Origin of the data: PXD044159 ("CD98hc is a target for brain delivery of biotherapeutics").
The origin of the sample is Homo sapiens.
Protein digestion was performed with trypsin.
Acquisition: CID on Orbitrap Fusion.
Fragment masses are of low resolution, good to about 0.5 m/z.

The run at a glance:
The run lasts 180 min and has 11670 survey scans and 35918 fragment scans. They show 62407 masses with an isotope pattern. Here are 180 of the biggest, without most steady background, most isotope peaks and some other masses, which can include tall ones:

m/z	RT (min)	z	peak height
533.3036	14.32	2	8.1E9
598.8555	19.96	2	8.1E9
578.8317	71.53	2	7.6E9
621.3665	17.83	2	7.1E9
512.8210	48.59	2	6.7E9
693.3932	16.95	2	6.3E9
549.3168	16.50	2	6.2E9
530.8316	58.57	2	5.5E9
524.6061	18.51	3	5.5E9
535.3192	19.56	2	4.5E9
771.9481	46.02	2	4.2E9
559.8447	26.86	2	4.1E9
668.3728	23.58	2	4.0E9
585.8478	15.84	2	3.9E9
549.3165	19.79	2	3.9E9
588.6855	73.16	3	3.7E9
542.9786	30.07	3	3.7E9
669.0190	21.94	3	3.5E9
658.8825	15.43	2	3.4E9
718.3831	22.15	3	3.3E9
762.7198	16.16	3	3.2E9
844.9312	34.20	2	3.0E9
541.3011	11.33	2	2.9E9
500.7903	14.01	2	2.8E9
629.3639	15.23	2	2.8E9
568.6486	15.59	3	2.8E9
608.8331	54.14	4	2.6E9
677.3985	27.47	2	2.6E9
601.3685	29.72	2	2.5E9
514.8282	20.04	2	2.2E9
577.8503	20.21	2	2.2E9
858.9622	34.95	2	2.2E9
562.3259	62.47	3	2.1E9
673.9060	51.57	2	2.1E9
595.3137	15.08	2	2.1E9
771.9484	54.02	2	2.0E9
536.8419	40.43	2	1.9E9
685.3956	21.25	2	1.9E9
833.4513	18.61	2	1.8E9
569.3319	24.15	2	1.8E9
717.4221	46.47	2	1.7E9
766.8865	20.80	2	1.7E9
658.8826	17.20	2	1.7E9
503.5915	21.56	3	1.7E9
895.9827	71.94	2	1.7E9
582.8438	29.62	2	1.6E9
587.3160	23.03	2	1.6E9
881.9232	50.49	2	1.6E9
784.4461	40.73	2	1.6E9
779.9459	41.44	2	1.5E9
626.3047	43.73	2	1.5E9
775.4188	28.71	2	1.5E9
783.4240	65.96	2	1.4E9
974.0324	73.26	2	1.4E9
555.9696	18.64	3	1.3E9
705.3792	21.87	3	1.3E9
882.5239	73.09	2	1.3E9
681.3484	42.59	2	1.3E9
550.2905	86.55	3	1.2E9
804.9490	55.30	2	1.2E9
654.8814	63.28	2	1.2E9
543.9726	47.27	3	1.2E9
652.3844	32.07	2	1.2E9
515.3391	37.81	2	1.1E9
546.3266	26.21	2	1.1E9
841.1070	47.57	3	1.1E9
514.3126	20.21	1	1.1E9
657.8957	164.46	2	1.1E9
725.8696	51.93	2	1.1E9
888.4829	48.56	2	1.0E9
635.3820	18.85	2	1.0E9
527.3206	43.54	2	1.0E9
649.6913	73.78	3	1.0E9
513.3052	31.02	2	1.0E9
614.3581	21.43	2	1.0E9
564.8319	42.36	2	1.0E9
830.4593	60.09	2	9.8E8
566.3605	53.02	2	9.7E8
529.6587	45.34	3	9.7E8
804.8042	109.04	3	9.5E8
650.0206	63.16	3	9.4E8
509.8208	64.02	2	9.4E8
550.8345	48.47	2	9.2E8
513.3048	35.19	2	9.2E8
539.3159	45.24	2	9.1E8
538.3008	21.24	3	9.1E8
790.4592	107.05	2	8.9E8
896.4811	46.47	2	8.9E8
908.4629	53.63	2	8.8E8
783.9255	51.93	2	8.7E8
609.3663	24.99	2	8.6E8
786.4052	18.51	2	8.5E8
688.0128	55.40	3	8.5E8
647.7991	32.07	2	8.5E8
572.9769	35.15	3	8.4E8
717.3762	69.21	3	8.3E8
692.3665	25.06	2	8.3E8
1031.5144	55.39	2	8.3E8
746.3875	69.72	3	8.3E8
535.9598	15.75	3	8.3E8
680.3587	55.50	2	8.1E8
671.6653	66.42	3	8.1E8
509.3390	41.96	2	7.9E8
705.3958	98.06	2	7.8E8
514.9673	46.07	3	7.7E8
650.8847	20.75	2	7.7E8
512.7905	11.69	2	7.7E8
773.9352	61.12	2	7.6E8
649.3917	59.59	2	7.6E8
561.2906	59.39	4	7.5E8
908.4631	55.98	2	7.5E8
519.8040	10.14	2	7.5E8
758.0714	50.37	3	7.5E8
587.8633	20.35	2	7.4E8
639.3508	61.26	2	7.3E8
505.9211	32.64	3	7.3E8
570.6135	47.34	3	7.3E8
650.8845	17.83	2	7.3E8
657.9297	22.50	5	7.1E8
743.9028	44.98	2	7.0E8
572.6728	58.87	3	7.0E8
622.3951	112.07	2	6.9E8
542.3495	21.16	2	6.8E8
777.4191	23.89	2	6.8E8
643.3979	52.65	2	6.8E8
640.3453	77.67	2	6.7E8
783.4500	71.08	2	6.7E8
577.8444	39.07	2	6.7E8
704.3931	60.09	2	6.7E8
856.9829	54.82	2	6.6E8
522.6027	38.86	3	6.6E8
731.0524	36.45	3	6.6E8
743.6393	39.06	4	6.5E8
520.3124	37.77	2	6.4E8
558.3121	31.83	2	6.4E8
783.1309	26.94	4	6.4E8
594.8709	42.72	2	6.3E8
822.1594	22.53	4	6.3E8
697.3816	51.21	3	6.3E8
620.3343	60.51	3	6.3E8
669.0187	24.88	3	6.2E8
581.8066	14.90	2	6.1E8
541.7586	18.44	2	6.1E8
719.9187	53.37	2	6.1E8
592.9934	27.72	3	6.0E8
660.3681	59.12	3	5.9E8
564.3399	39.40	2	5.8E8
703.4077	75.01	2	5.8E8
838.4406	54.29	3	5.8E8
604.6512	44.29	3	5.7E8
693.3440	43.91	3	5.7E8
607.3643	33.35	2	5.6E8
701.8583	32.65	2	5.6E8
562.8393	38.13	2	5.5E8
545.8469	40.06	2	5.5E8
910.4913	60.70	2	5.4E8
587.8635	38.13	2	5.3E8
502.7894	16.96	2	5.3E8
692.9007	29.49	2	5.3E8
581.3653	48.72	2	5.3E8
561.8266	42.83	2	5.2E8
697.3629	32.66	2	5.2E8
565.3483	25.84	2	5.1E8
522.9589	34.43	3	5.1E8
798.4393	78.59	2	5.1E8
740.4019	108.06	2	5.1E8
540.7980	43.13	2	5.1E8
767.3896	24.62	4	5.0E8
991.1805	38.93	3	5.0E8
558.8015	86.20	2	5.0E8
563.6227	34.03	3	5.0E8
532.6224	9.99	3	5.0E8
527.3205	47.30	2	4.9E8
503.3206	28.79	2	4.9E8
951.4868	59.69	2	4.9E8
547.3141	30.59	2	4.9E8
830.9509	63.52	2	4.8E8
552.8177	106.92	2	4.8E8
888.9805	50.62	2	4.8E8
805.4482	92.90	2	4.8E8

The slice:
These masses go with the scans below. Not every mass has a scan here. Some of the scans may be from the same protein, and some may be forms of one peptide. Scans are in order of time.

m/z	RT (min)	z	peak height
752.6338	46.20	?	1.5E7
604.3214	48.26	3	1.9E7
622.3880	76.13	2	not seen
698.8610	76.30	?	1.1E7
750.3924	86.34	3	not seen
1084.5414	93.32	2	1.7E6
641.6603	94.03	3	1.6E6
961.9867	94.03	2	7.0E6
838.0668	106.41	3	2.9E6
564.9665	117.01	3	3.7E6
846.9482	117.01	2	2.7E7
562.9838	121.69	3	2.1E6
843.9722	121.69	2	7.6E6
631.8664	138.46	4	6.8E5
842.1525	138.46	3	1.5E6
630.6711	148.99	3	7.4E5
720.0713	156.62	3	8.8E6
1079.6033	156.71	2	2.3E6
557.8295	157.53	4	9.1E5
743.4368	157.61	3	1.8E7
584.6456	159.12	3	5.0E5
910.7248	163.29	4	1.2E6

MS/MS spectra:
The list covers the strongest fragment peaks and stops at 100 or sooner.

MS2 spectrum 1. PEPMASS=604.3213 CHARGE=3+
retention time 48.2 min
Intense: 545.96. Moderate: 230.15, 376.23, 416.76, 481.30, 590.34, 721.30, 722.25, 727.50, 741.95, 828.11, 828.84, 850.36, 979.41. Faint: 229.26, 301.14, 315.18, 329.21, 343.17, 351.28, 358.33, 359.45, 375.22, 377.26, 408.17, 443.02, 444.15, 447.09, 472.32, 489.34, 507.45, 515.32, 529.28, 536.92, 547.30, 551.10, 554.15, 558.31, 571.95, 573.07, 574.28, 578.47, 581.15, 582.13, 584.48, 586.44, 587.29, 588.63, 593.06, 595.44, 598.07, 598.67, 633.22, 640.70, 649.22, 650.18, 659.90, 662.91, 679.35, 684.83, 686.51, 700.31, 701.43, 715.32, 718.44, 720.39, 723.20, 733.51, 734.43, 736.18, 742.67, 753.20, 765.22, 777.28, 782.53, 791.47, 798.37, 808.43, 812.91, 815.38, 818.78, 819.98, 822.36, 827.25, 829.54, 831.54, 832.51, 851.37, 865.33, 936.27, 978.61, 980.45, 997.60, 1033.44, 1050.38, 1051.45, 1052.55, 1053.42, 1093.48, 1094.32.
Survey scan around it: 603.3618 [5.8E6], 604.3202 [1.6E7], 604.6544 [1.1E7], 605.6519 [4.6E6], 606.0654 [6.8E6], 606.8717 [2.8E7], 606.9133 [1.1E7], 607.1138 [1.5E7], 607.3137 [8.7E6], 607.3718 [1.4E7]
Candidates, best first:
1) [TMT6plex]-VNYDEENWRK[TMT6plex]	0.99
Protein: Aminopeptidase N (ANPEP, P15144)
Identified fragments: a(1) at 301.14 | b(1) at 329.21 | y(1) at 376.23 | y(1) 13C at 377.26 | y(4) 2+ or b(5)-H2O 2+ at 416.76 | y(5) 2+ at 481.30 | y(2)-NH3 at 515.32 | y(6) 2+ at 545.96 | precursor-H2O 3+ at 598.67 | y(8) 2+ at 684.83 | y(3)-NH3 at 701.43 | y(3) at 718.44 | b(4) at 721.30 | b(4) 13C at 722.25 | y(9) 2+ at 741.95 | y(4) at 832.51 | b(5) at 850.36 | b(5) 13C at 851.37 | b(6) at 979.41 | b(6) 13C at 980.45 | b(7) at 1093.48 | b(7) 13C at 1094.32

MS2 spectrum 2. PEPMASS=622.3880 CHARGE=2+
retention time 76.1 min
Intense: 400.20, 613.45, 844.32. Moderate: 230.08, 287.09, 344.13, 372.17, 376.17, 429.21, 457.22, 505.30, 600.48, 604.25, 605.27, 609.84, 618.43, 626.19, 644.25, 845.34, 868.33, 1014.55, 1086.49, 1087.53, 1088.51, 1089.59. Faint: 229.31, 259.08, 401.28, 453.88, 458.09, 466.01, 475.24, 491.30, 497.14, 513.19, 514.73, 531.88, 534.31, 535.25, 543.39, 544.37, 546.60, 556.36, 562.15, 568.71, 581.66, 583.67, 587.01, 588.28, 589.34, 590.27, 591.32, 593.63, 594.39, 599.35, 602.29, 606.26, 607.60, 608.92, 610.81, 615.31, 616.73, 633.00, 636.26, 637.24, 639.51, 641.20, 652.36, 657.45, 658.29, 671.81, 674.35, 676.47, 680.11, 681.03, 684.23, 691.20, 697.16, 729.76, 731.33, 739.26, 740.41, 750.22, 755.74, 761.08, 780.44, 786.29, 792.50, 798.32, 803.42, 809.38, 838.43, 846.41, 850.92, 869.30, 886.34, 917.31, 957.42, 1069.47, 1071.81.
Candidates, best first:
1) [TMT6plex]-GLPELEK[TMT6plex]	0.95
Protein: Mitogen-activated protein kinase 12 (MAPK12, P53778)
Identified fragments: a(1) at 259.08 | b(1) at 287.09 | a(2) at 372.17 | y(1) at 376.17 | b(2) at 400.20 | b(2) 13C at 401.28 | b(3) at 497.14 | y(2) at 505.30 | precursor-H2O 2+ at 613.45 | y(3) at 618.43 | b(4) at 626.19 | b(5) at 739.26 | y(5) at 844.32 | y(5) 13C at 845.34 | b(6) at 868.33 | b(6) 13C at 869.30 | y(6) at 957.42

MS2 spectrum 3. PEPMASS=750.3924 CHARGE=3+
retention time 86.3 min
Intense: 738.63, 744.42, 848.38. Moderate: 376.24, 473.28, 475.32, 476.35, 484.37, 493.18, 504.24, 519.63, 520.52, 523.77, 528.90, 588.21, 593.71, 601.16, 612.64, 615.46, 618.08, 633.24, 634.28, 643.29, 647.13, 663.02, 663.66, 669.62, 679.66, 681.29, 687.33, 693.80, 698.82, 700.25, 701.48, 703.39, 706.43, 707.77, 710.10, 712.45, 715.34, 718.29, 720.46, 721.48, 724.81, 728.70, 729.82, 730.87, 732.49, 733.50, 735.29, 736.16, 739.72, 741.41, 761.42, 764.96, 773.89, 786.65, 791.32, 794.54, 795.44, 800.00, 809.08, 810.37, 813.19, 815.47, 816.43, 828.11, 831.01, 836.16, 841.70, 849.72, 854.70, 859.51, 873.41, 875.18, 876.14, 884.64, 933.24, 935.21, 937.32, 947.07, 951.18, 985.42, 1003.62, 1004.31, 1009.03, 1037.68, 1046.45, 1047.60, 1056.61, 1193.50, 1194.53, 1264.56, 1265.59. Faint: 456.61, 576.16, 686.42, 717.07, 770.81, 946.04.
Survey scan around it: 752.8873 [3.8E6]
Candidates, best first:
1) [TMT6plex]-AEC[Carbamidomethyl]LFTLEAHSQEQK[TMT6plex]	0.99
Protein: Regulator of G-protein signaling 3 (RGS3, P49796)
Identified fragments: y(1) at 376.24 | y(2) at 504.24 | y(7) 2+ at 528.90 | y(3) or b(9) 2+ at 633.24 | y(10) 2+ at 700.25 | b(10) 2+ at 701.48 | b(4) at 703.39 | precursor-H2O 3+ at 744.42 | y(4) at 761.42 | y(11) 2+ at 773.89 | b(12) 2+ at 809.08 | y(5) at 848.38 | b(13) 2+ at 873.41 | y(6) at 985.42 | b(8) at 1193.50 | b(8) 13C at 1194.53 | b(9) at 1264.56 | b(9) 13C at 1265.59

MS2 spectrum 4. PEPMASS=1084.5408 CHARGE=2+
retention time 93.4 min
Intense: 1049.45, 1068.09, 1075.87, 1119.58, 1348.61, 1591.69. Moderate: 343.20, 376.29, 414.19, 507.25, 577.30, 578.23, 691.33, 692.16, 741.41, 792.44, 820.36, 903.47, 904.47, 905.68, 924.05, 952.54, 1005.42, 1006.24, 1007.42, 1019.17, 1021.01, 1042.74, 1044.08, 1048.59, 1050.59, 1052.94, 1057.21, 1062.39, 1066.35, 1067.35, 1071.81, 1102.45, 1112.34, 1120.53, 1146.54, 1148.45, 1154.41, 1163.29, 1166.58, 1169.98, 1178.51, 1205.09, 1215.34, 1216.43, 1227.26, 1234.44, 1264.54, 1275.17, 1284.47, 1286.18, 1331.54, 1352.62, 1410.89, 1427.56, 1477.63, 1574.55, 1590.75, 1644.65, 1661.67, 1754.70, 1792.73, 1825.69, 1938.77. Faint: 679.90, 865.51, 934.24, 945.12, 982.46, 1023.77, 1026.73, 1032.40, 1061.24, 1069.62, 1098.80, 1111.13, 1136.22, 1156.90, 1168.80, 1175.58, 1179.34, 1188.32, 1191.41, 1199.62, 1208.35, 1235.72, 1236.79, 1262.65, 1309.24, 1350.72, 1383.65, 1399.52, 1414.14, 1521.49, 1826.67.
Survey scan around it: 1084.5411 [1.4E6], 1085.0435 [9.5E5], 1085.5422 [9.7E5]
Candidates, best first:
1) [TMT6plex]-LAYNENDNTYYAMK[TMT6plex]	0.99
Protein: Calcium/calmodulin-dependent protein kinase kinase 2 (CAMKK2, Q96RR4)
Identified fragments: b(1) at 343.20 | y(1) at 376.29 | b(2) at 414.19 | y(2) at 507.25 | b(3) at 577.30 | y(3) at 578.23 | b(4) at 691.33 | y(4) at 741.41 | a(5) at 792.44 | b(5) at 820.36 | y(5) at 904.47 | y(6) at 1005.42 | b(7)-NH3 at 1032.40 | b(7) at 1049.45 | b(7) 13C at 1050.59 | precursor-H2O 2+ at 1075.87 | y(7)-NH3 at 1102.45 | y(7) at 1119.58 | y(7) 13C at 1120.53 | b(8)-NH3 at 1146.54 | y(8) at 1234.44 | b(9) at 1264.54 | y(9)-NH3 at 1331.54 | y(9) at 1348.61 | a(10) at 1399.52 | b(10) at 1427.56 | y(10) at 1477.63 | b(11) at 1590.75 | y(11) at 1591.69 | b(12)-NH3 at 1644.65 | b(12) at 1661.67 | y(12) at 1754.70 | b(13) at 1792.73 | y(13) at 1825.69 | y(13) 13C at 1826.67

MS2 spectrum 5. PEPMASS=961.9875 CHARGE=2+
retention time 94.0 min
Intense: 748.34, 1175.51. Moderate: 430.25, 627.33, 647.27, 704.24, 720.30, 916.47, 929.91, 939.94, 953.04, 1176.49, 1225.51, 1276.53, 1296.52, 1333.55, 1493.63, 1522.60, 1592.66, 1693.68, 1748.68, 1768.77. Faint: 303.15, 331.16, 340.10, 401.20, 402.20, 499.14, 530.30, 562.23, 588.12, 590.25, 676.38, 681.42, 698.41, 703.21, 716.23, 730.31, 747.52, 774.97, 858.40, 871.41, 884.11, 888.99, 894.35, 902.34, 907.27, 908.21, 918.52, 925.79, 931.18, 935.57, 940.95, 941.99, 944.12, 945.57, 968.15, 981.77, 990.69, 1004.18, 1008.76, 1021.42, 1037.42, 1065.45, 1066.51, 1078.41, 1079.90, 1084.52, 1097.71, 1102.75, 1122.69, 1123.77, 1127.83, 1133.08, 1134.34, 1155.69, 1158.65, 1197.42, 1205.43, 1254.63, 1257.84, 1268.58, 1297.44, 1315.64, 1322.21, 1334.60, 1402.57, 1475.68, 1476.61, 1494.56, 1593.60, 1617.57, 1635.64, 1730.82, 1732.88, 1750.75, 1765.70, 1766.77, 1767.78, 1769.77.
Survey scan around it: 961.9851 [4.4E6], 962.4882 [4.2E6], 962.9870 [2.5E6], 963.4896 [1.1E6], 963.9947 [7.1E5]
Candidates, best first:
1) [TMT6plex]-TVC[Carbamidomethyl]GTPGYC[Carbamidomethyl]APEILR	0.99
Protein: Calcium/calmodulin-dependent protein kinase type IV (CAMK4, Q16566)
Identified fragments: a(1) at 303.15 | b(1) at 331.16 | y(3) at 401.20 | b(2) at 430.25 | y(4) at 530.30 | a(3) at 562.23 | b(3) at 590.25 | y(5) at 627.33 | b(4) at 647.27 | y(6) at 698.41 | a(5) at 720.30 | b(5)-H2O at 730.31 | b(5) at 748.34 | y(7) at 858.40 | b(7) at 902.34 | precursor-H2O 2+ at 953.04 | y(8) at 1021.42 | b(8) at 1065.45 | b(8) 13C at 1066.51 | y(9) at 1078.41 | y(10) at 1175.51 | y(10) 13C at 1176.49 | b(9) at 1225.51 | a(10) at 1268.58 | y(11) at 1276.53 | b(10) at 1296.52 | b(10) 13C at 1297.44 | y(12) at 1333.55 | y(12) 13C at 1334.60 | y(13)-NH3 at 1476.61 | y(13) at 1493.63 | y(13) 13C at 1494.56 | b(12) at 1522.60 | y(14) at 1592.66 | y(14) 13C at 1593.60 | b(13) at 1635.64 | b(14)-H2O at 1730.82 | b(14) at 1748.68

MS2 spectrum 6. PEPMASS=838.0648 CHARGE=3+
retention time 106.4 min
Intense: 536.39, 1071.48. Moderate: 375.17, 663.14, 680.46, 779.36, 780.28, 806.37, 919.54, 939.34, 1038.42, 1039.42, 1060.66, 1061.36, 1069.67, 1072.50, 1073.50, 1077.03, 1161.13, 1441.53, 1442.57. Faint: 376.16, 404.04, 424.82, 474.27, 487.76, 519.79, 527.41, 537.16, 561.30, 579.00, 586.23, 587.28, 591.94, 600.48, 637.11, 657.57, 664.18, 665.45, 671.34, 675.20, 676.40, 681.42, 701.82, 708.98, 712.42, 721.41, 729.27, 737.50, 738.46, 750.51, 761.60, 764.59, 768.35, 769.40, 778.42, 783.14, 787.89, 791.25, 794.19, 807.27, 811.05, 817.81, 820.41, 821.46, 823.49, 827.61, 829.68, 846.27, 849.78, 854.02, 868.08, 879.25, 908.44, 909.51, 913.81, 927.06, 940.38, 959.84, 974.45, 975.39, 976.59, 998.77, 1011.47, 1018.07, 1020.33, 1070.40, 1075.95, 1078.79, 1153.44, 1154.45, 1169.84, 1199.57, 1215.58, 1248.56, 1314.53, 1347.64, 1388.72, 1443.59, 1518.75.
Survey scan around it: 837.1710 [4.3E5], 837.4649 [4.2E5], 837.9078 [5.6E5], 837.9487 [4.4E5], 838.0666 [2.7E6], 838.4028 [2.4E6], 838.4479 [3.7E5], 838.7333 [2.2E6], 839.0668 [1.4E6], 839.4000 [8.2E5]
Candidates, best first:
1) [TMT6plex]-EGYTVC[Carbamidomethyl]VDC[Carbamidomethyl]QPPAMNSVSLR	0.99
Protein: Somatomedin-B and thrombospondin type-1 domain-containing protein (SBSPON, Q8IVN8)
Identified fragments: y(3) at 375.17 | y(3) 13C at 376.16 | y(4) at 474.27 | b(7) 2+ at 519.79 | y(10) 2+ at 536.39 | y(5) at 561.30 | y(6) at 675.20 | y(6) 13C at 676.40 | y(12) 2+ at 680.46 | b(10) 2+ at 721.41 | b(5) at 779.36 | b(5) 13C at 780.28 | y(7) at 806.37 | y(7) 13C at 807.27 | b(14) 2+ at 919.54 | b(6) at 939.34 | b(6) 13C at 940.38 | y(9) at 974.45 | y(9) 13C at 975.39 | b(7) at 1038.42 | b(7) 13C at 1039.42 | b(17)-H2O 2+ at 1060.66 | b(17) 2+ at 1069.67 | y(10) at 1071.48 | y(10) 13C at 1072.50 | b(8) at 1153.44 | b(8) 13C at 1154.45 | y(11) at 1199.57 | b(10) at 1441.53 | b(10) 13C at 1442.57

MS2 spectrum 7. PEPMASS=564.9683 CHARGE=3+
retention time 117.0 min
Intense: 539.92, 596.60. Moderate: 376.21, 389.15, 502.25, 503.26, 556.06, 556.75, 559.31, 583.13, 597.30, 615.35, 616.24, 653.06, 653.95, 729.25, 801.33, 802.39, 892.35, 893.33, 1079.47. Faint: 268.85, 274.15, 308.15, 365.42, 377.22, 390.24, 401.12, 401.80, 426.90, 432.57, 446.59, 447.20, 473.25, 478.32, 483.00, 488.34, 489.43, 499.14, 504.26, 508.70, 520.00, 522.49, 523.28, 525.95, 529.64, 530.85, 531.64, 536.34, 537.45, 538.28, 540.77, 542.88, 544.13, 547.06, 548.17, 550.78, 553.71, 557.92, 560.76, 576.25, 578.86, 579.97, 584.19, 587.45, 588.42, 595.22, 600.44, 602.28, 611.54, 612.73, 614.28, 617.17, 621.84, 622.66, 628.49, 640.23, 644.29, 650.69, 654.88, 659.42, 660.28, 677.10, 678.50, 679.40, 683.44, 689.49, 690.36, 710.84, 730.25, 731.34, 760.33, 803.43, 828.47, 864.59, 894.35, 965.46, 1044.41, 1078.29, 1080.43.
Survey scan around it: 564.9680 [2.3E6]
Candidates, best first:
1) [TMT6plex]-QQQDYWLIDVR	0.99
Protein: Aminopeptidase N (ANPEP, P15144)
Identified fragments: y(2) at 274.15 | y(3) at 389.15 | y(3) 13C at 390.24 | y(6) 2+ at 401.12 | y(4) at 502.25 | b(6) 2+ at 539.92 | b(7) 2+ at 596.60 | y(5)-H2O or b(3)-NH3 at 597.30 | b(3) at 614.28 | y(5) at 615.35 | b(8) 2+ at 653.06 | y(10)-H2O 2+ at 659.42 | b(4) at 729.25 | b(10) 2+ at 760.33 | y(6) at 801.33 | b(5) at 892.35 | y(8) at 1079.47 | y(8) 13C at 1080.43

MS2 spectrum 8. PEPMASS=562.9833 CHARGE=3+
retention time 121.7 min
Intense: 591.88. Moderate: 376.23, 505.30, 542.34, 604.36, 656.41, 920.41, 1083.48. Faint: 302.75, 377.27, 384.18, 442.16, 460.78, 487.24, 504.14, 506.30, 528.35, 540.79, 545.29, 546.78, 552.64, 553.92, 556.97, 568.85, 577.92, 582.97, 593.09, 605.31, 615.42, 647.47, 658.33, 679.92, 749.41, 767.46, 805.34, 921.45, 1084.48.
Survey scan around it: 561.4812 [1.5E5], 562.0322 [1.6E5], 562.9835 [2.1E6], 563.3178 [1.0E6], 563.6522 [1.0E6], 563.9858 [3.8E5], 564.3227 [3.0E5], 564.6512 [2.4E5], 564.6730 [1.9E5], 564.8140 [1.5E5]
Candidates, best first:
1) [TMT6plex]-IVSEFDYVEK[TMT6plex]	0.99
Protein: Aminopeptidase N (ANPEP, P15144)
Identified fragments: y(3) 2+ at 302.75 | y(1) at 376.23 | y(1) 13C at 377.27 | y(4) 2+ at 384.18 | y(2) at 505.30 | b(7) 2+ at 542.34 | b(8)-H2O 2+ at 582.97 | b(8) 2+ at 591.88 | y(3) at 604.36 | y(3) 13C at 605.31 | b(9) 2+ at 656.41 | b(4) at 658.33 | b(6) at 920.41 | b(6) 13C at 921.45 | b(7) at 1083.48 | b(7) 13C at 1084.48

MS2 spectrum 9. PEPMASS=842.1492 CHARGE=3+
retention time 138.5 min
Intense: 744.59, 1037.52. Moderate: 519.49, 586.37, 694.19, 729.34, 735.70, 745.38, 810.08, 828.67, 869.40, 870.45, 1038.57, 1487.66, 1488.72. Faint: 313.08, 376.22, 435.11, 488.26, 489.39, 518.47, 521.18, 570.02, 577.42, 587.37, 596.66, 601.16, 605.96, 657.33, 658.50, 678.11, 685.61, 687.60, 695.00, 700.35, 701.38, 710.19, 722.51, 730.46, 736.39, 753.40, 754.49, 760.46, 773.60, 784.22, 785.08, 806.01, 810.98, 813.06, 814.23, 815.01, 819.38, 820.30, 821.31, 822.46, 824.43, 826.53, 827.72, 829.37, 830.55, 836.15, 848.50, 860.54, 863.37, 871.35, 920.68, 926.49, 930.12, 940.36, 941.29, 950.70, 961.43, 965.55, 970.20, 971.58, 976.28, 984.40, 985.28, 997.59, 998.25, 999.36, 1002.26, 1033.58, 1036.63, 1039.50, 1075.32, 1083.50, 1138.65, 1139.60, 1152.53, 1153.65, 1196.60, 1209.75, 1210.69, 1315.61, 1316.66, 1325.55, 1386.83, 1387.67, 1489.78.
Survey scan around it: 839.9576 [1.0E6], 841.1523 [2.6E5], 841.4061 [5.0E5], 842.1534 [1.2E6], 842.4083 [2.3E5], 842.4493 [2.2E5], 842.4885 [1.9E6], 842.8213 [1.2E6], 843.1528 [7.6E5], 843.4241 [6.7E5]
Candidates, best first:
1) DLK[TMT6plex]PENLLYATPAPDAPLK[TMT6plex]	0.99
Protein: Calcium/calmodulin-dependent protein kinase type IV (CAMK4, Q16566)
Identified fragments: y(1) at 376.22 | y(6) 2+ at 435.11 | y(8) 2+ at 519.49 | y(3) at 586.37 | y(3) 13C at 587.37 | y(4) at 657.33 | b(9) 2+ at 658.50 | b(10) 2+ at 694.19 | b(11)-H2O 2+ or b(11)-NH3 2+ at 735.70 | b(11) 2+ at 744.59 | b(13) 2+ at 828.67 | y(6) at 869.40 | y(6) 13C at 870.45 | b(6) at 926.49 | y(16) 2+ or b(16) 2+ at 970.20 | y(8) at 1037.52 | y(8) 13C at 1038.57 | y(9) at 1138.65 | b(8) at 1152.53 | b(8) 13C at 1153.65 | y(10) at 1209.75 | y(10) 13C at 1210.69 | b(9) at 1315.61 | b(9) 13C at 1316.66 | b(10) at 1386.83 | b(10) 13C at 1387.67 | b(11) at 1487.66

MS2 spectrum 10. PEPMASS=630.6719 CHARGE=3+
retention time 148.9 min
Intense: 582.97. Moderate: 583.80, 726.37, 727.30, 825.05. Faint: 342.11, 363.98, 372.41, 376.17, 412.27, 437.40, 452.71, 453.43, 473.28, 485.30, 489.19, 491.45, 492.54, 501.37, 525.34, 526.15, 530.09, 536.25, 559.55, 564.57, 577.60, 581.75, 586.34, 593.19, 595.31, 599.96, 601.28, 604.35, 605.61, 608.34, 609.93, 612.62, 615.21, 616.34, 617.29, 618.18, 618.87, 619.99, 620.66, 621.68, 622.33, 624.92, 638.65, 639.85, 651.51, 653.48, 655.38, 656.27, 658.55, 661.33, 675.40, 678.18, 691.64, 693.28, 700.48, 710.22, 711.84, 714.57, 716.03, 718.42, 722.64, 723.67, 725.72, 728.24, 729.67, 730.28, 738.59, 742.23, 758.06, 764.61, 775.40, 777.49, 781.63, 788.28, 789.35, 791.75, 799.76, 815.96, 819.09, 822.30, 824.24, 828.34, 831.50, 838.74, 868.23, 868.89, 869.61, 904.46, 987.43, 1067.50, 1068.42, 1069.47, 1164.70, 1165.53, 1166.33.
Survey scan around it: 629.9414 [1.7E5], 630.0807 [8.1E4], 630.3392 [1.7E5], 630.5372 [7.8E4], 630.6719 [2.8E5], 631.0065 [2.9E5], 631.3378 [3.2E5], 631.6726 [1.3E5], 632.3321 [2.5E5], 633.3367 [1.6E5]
Candidates, best first:
1) [TMT6plex]-AAPGEAPPELLC[Carbamidomethyl]LVSH	0.99
Protein: Tapasin (TAPBP, O15533)
Identified fragments: y(3) at 342.11 | y(10) 2+ at 582.97 | y(5) at 615.21 | y(11) 2+ at 618.18 | b(5) at 655.38 | b(5) 13C at 656.27 | b(6) at 726.37 | b(15) 2+ at 868.23 | y(9) at 1067.50 | y(9) 13C at 1068.42

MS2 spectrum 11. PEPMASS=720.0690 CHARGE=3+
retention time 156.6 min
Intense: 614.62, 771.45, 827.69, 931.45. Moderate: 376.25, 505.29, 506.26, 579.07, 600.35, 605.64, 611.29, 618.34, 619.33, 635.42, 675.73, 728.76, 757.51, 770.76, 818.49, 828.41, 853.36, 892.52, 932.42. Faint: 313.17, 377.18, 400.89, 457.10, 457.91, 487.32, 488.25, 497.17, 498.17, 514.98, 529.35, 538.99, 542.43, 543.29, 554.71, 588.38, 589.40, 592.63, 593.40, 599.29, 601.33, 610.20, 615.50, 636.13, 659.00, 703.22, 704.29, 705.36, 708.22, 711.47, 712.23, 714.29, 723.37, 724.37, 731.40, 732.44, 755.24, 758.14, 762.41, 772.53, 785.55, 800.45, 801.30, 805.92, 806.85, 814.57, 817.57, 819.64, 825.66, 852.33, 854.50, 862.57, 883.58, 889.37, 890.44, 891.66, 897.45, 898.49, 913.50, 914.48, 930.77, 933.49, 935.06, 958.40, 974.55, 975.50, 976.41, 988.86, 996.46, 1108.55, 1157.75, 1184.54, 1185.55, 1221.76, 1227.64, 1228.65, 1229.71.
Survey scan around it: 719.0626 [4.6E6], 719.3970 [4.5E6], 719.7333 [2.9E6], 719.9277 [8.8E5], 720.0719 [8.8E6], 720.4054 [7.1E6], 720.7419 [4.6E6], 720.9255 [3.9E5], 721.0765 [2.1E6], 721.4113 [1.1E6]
Candidates, best first:
1) [TMT6plex]-DIDTGSIPGVDQLIEK[TMT6plex]	0.99
Protein: Cingulin-like protein 1 (CGNL1, Q0VF96)
Identified fragments: y(1) at 376.25 | y(1) 13C at 377.18 | y(2)-H2O at 487.32 | y(2) at 505.29 | y(2) 13C at 506.26 | y(3)-H2O at 600.35 | y(9) 2+ at 614.62 | y(3) at 618.34 | y(3) 13C at 619.33 | y(4) or b(5) at 731.40 | b(13) 2+ at 770.76 | b(6) or b(14)-H2O 2+ at 818.49 | b(14) 2+ at 827.69 | b(7)-H2O at 913.50 | b(7)-H2O 13C at 914.48 | b(7) at 931.45 | b(7) 13C at 932.42 | y(6) at 974.55 | y(6) 13C at 975.50 | b(10) at 1184.54 | y(9) at 1227.64

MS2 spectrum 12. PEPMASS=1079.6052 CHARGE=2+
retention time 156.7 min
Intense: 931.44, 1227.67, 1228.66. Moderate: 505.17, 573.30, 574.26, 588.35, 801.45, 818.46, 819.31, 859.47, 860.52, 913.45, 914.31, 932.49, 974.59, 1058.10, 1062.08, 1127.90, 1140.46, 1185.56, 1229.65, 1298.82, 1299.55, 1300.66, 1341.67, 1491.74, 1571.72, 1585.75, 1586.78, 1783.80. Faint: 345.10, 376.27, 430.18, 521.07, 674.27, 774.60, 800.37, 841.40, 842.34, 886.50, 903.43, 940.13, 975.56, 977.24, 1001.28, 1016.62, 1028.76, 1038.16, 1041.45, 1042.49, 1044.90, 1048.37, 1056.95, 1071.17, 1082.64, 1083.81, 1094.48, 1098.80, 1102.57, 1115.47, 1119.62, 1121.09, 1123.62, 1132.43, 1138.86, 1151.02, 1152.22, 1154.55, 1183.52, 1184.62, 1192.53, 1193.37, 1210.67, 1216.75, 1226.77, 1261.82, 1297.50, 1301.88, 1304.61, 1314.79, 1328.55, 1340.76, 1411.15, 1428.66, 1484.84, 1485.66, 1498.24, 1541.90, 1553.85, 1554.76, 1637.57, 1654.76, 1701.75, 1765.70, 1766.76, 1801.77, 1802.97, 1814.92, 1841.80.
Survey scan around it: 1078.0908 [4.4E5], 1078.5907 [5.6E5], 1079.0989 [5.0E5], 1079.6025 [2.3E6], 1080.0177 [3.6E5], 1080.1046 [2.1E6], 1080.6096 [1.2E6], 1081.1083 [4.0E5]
The same neutral mass as scan 11, at another charge and at about the same time. Recurring here: that scan's b(7), b(10), y(1), y(2), y(6) and y(9).
Candidates, best first:
1) [TMT6plex]-DIDTGSIPGVDQLIEK[TMT6plex]	0.99
Protein: Cingulin-like protein 1 (CGNL1, Q0VF96)
Identified fragments: b(1) at 345.10 | y(1) at 376.27 | a(2) at 430.18 | y(2) at 505.17 | b(3) at 573.30 | b(3) 13C at 574.26 | b(4) at 674.27 | b(6)-H2O at 800.37 | b(6) at 818.46 | y(5)-H2O at 841.40 | y(5) at 859.47 | a(7) at 903.43 | b(7)-H2O at 913.45 | b(7) at 931.44 | b(7) 13C at 932.49 | y(6) at 974.59 | y(6) 13C at 975.56 | b(10) at 1184.62 | y(9)-NH3 at 1210.67 | y(9) at 1227.67 | b(11) at 1299.55 | y(10) at 1340.76 | y(12) at 1484.84 | y(13) at 1585.75

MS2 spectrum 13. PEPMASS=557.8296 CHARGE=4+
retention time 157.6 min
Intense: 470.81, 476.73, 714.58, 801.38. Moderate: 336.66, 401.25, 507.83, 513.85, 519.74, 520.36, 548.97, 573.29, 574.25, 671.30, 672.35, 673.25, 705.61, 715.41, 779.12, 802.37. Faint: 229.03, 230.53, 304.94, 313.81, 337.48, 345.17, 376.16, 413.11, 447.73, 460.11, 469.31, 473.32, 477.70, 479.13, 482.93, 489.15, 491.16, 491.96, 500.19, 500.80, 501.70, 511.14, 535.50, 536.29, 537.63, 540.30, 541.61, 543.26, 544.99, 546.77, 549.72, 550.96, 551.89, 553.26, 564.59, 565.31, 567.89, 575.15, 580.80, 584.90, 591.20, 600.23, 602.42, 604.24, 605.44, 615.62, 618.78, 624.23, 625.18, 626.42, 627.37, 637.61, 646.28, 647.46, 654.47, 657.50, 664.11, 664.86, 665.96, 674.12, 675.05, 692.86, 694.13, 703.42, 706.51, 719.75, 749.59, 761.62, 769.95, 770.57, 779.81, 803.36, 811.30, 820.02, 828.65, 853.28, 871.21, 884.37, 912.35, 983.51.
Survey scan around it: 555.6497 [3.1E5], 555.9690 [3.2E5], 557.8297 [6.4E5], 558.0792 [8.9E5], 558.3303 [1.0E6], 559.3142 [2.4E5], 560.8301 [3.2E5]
Candidates, best first:
1) [TMT6plex]-TELVEPTEYLVVHLK[TMT6plex]	0.99
Protein: Aminopeptidase N (ANPEP, P15144)
Identified fragments: b(4) 2+ at 336.66 | y(1) at 376.16 | b(5) 2+ at 401.25 | y(10) 3+ at 476.73 | y(11) 3+ at 519.74 | y(7) 2+ at 550.96 | b(3) at 573.29 | b(3) 13C at 574.25 | y(8) 2+ at 615.62 | b(9) 2+ at 646.28 | y(9) 2+ at 665.96 | b(4) at 672.35 | b(4) 13C at 673.25 | y(10)-H2O 2+ at 705.61 | y(10) 2+ at 714.58 | y(11)-H2O 2+ at 769.95 | y(11) 2+ at 779.12 | b(5) at 801.38 | b(5) 13C at 802.37

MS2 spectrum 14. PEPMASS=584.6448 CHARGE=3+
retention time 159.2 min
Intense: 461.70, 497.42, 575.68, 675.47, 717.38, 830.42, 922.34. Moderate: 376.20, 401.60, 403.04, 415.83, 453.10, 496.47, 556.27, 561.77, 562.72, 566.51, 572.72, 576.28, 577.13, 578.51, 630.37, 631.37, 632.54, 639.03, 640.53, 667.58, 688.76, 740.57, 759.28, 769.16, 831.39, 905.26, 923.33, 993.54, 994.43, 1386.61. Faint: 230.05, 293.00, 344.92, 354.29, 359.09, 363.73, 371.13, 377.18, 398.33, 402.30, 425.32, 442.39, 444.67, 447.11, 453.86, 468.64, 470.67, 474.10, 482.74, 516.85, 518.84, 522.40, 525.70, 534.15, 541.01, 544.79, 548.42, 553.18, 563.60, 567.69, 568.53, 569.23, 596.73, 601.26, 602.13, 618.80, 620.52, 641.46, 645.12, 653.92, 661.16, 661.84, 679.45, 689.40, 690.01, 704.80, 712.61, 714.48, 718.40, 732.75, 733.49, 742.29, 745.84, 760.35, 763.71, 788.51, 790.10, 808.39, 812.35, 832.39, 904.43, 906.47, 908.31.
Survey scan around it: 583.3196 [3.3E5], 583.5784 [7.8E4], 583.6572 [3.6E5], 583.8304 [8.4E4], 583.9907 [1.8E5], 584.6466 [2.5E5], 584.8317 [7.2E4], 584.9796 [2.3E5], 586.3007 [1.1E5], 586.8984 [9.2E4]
Candidates, best first:
1) [TMT6plex]-VIC[Carbamidomethyl]DIYENLDLR	0.99
Protein: Isoform 2 of Actin-binding LIM protein 3 (ABLIM3, O94929-2) (or a close relative)
Identified fragments: y(3) at 403.04 | b(5) 2+ at 415.83 | b(2) at 442.39 | y(7) 2+ at 461.70 | b(6) 2+ at 497.42 | b(7) 2+ at 561.77 | y(9) 2+ at 575.68 | precursor-H2O 3+ at 578.51 | b(8) 2+ at 618.80 | y(5) at 630.37 | y(5) 13C at 631.37 | b(9) 2+ at 675.47 | b(4) at 717.38 | b(4) 13C at 718.40 | b(10) 2+ at 732.75 | y(6)-NH3 at 742.29 | y(6) at 759.28 | y(6) 13C at 760.35 | b(5)-H2O at 812.35 | b(5) at 830.42 | b(5) 13C at 831.39 | y(7)-H2O at 904.43 | y(7) at 922.34 | y(7) 13C at 923.33 | b(6) at 993.54

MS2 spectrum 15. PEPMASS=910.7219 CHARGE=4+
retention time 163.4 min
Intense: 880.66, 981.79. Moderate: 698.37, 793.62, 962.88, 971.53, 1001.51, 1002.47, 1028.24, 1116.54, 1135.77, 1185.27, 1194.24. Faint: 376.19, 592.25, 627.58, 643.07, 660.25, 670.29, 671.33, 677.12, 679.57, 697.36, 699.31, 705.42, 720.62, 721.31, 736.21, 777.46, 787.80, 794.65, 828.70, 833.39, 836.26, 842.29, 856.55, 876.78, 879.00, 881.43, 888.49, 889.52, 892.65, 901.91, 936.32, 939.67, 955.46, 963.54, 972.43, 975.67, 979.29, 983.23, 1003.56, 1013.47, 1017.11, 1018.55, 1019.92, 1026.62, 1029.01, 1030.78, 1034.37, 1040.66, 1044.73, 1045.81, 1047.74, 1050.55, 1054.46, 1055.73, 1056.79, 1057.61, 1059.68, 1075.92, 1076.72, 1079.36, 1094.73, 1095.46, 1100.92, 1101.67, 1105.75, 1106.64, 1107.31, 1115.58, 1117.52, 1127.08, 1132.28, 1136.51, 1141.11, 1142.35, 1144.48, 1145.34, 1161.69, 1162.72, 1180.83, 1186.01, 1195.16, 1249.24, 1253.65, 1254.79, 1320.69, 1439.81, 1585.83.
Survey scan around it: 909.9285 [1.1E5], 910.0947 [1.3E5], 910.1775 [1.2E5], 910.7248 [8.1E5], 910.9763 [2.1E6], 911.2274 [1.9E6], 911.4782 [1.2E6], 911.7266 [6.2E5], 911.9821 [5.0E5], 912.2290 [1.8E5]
Candidates, best first:
1) [TMT6plex]-QGPGEPPPRPDLDPELYLSVHDPAGALQAAFR	0.99
Protein: Tapasin (TAPBP, O15533)
Identified fragments: b(5) at 698.37 | b(5) 13C at 699.31 | b(13) 2+ at 793.62 | y(8) at 833.39 | b(21) 3+ or b(14) 2+ at 842.29 | b(22) 3+ at 880.66 | b(16) 2+ at 962.88 | b(8)-H2O at 971.53 | y(27) 3+ at 981.79 | y(10) at 1001.51 | y(10) 13C at 1002.47 | y(19) 2+ at 1028.24 | b(17) 2+ at 1044.73 | y(11) at 1116.54 | b(19)-H2O 2+ at 1135.77 | y(21) 2+ at 1142.35 | b(20)-H2O 2+ at 1185.27 | b(20) 2+ at 1194.24 | y(12) at 1253.65 | y(12) 13C at 1254.79 | y(14) at 1439.81 | b(13) at 1585.83

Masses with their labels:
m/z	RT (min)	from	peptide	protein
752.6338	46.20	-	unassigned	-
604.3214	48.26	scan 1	[TMT6plex]-VNYDEENWRK[TMT6plex]	ANPEP
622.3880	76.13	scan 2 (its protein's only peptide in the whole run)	[TMT6plex]-GLPELEK[TMT6plex]	MAPK12 (rests on one peptide)
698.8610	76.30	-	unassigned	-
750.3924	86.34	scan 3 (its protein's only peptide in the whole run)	[TMT6plex]-AEC[Carbamidomethyl]LFTLEAHSQEQK[TMT6plex]	RGS3 (rests on one peptide)
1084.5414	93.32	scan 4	[TMT6plex]-LAYNENDNTYYAMK[TMT6plex]	CAMKK2
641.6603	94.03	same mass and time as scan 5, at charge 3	[TMT6plex]-TVC[Carbamidomethyl]GTPGYC[Carbamidomethyl]APEILR	CAMK4
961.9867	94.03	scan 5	[TMT6plex]-TVC[Carbamidomethyl]GTPGYC[Carbamidomethyl]APEILR	CAMK4
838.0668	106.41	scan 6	[TMT6plex]-EGYTVC[Carbamidomethyl]VDC[Carbamidomethyl]QPPAMNSVSLR	SBSPON
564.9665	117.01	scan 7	[TMT6plex]-QQQDYWLIDVR	ANPEP
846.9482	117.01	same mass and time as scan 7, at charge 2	[TMT6plex]-QQQDYWLIDVR	ANPEP
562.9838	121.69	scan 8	[TMT6plex]-IVSEFDYVEK[TMT6plex]	ANPEP
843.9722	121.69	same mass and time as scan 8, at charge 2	[TMT6plex]-IVSEFDYVEK[TMT6plex]	ANPEP
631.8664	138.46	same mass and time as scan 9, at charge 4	DLK[TMT6plex]PENLLYATPAPDAPLK[TMT6plex]	CAMK4
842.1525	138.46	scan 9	DLK[TMT6plex]PENLLYATPAPDAPLK[TMT6plex]	CAMK4
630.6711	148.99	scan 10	[TMT6plex]-AAPGEAPPELLC[Carbamidomethyl]LVSH	TAPBP
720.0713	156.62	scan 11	[TMT6plex]-DIDTGSIPGVDQLIEK[TMT6plex]	CGNL1
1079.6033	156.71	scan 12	[TMT6plex]-DIDTGSIPGVDQLIEK[TMT6plex]	CGNL1
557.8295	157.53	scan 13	[TMT6plex]-TELVEPTEYLVVHLK[TMT6plex]	ANPEP
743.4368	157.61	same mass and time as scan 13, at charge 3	[TMT6plex]-TELVEPTEYLVVHLK[TMT6plex]	ANPEP
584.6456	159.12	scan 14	[TMT6plex]-VIC[Carbamidomethyl]DIYENLDLR	ABLIM3 (or a close relative)
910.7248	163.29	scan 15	[TMT6plex]-QGPGEPPPRPDLDPELYLSVHDPAGALQAAFR	TAPBP

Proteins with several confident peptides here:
- Scans 1, 7, 8 and 13: 4 peptides of Aminopeptidase N (ANPEP, P15144). These scans cover residues 153-167, 283-292, 596-606 and 632-641 of its 967 residues.
- Scans 5 and 9: 2 peptides of Calcium/calmodulin-dependent protein kinase type IV (CAMK4, Q16566). These scans cover residues 164-182 and 200-214 of its 473 residues.
- Scans 10 and 15: 2 peptides of Tapasin (TAPBP, O15533). These scans cover residues 49-80 and 304-319 of its 448 residues.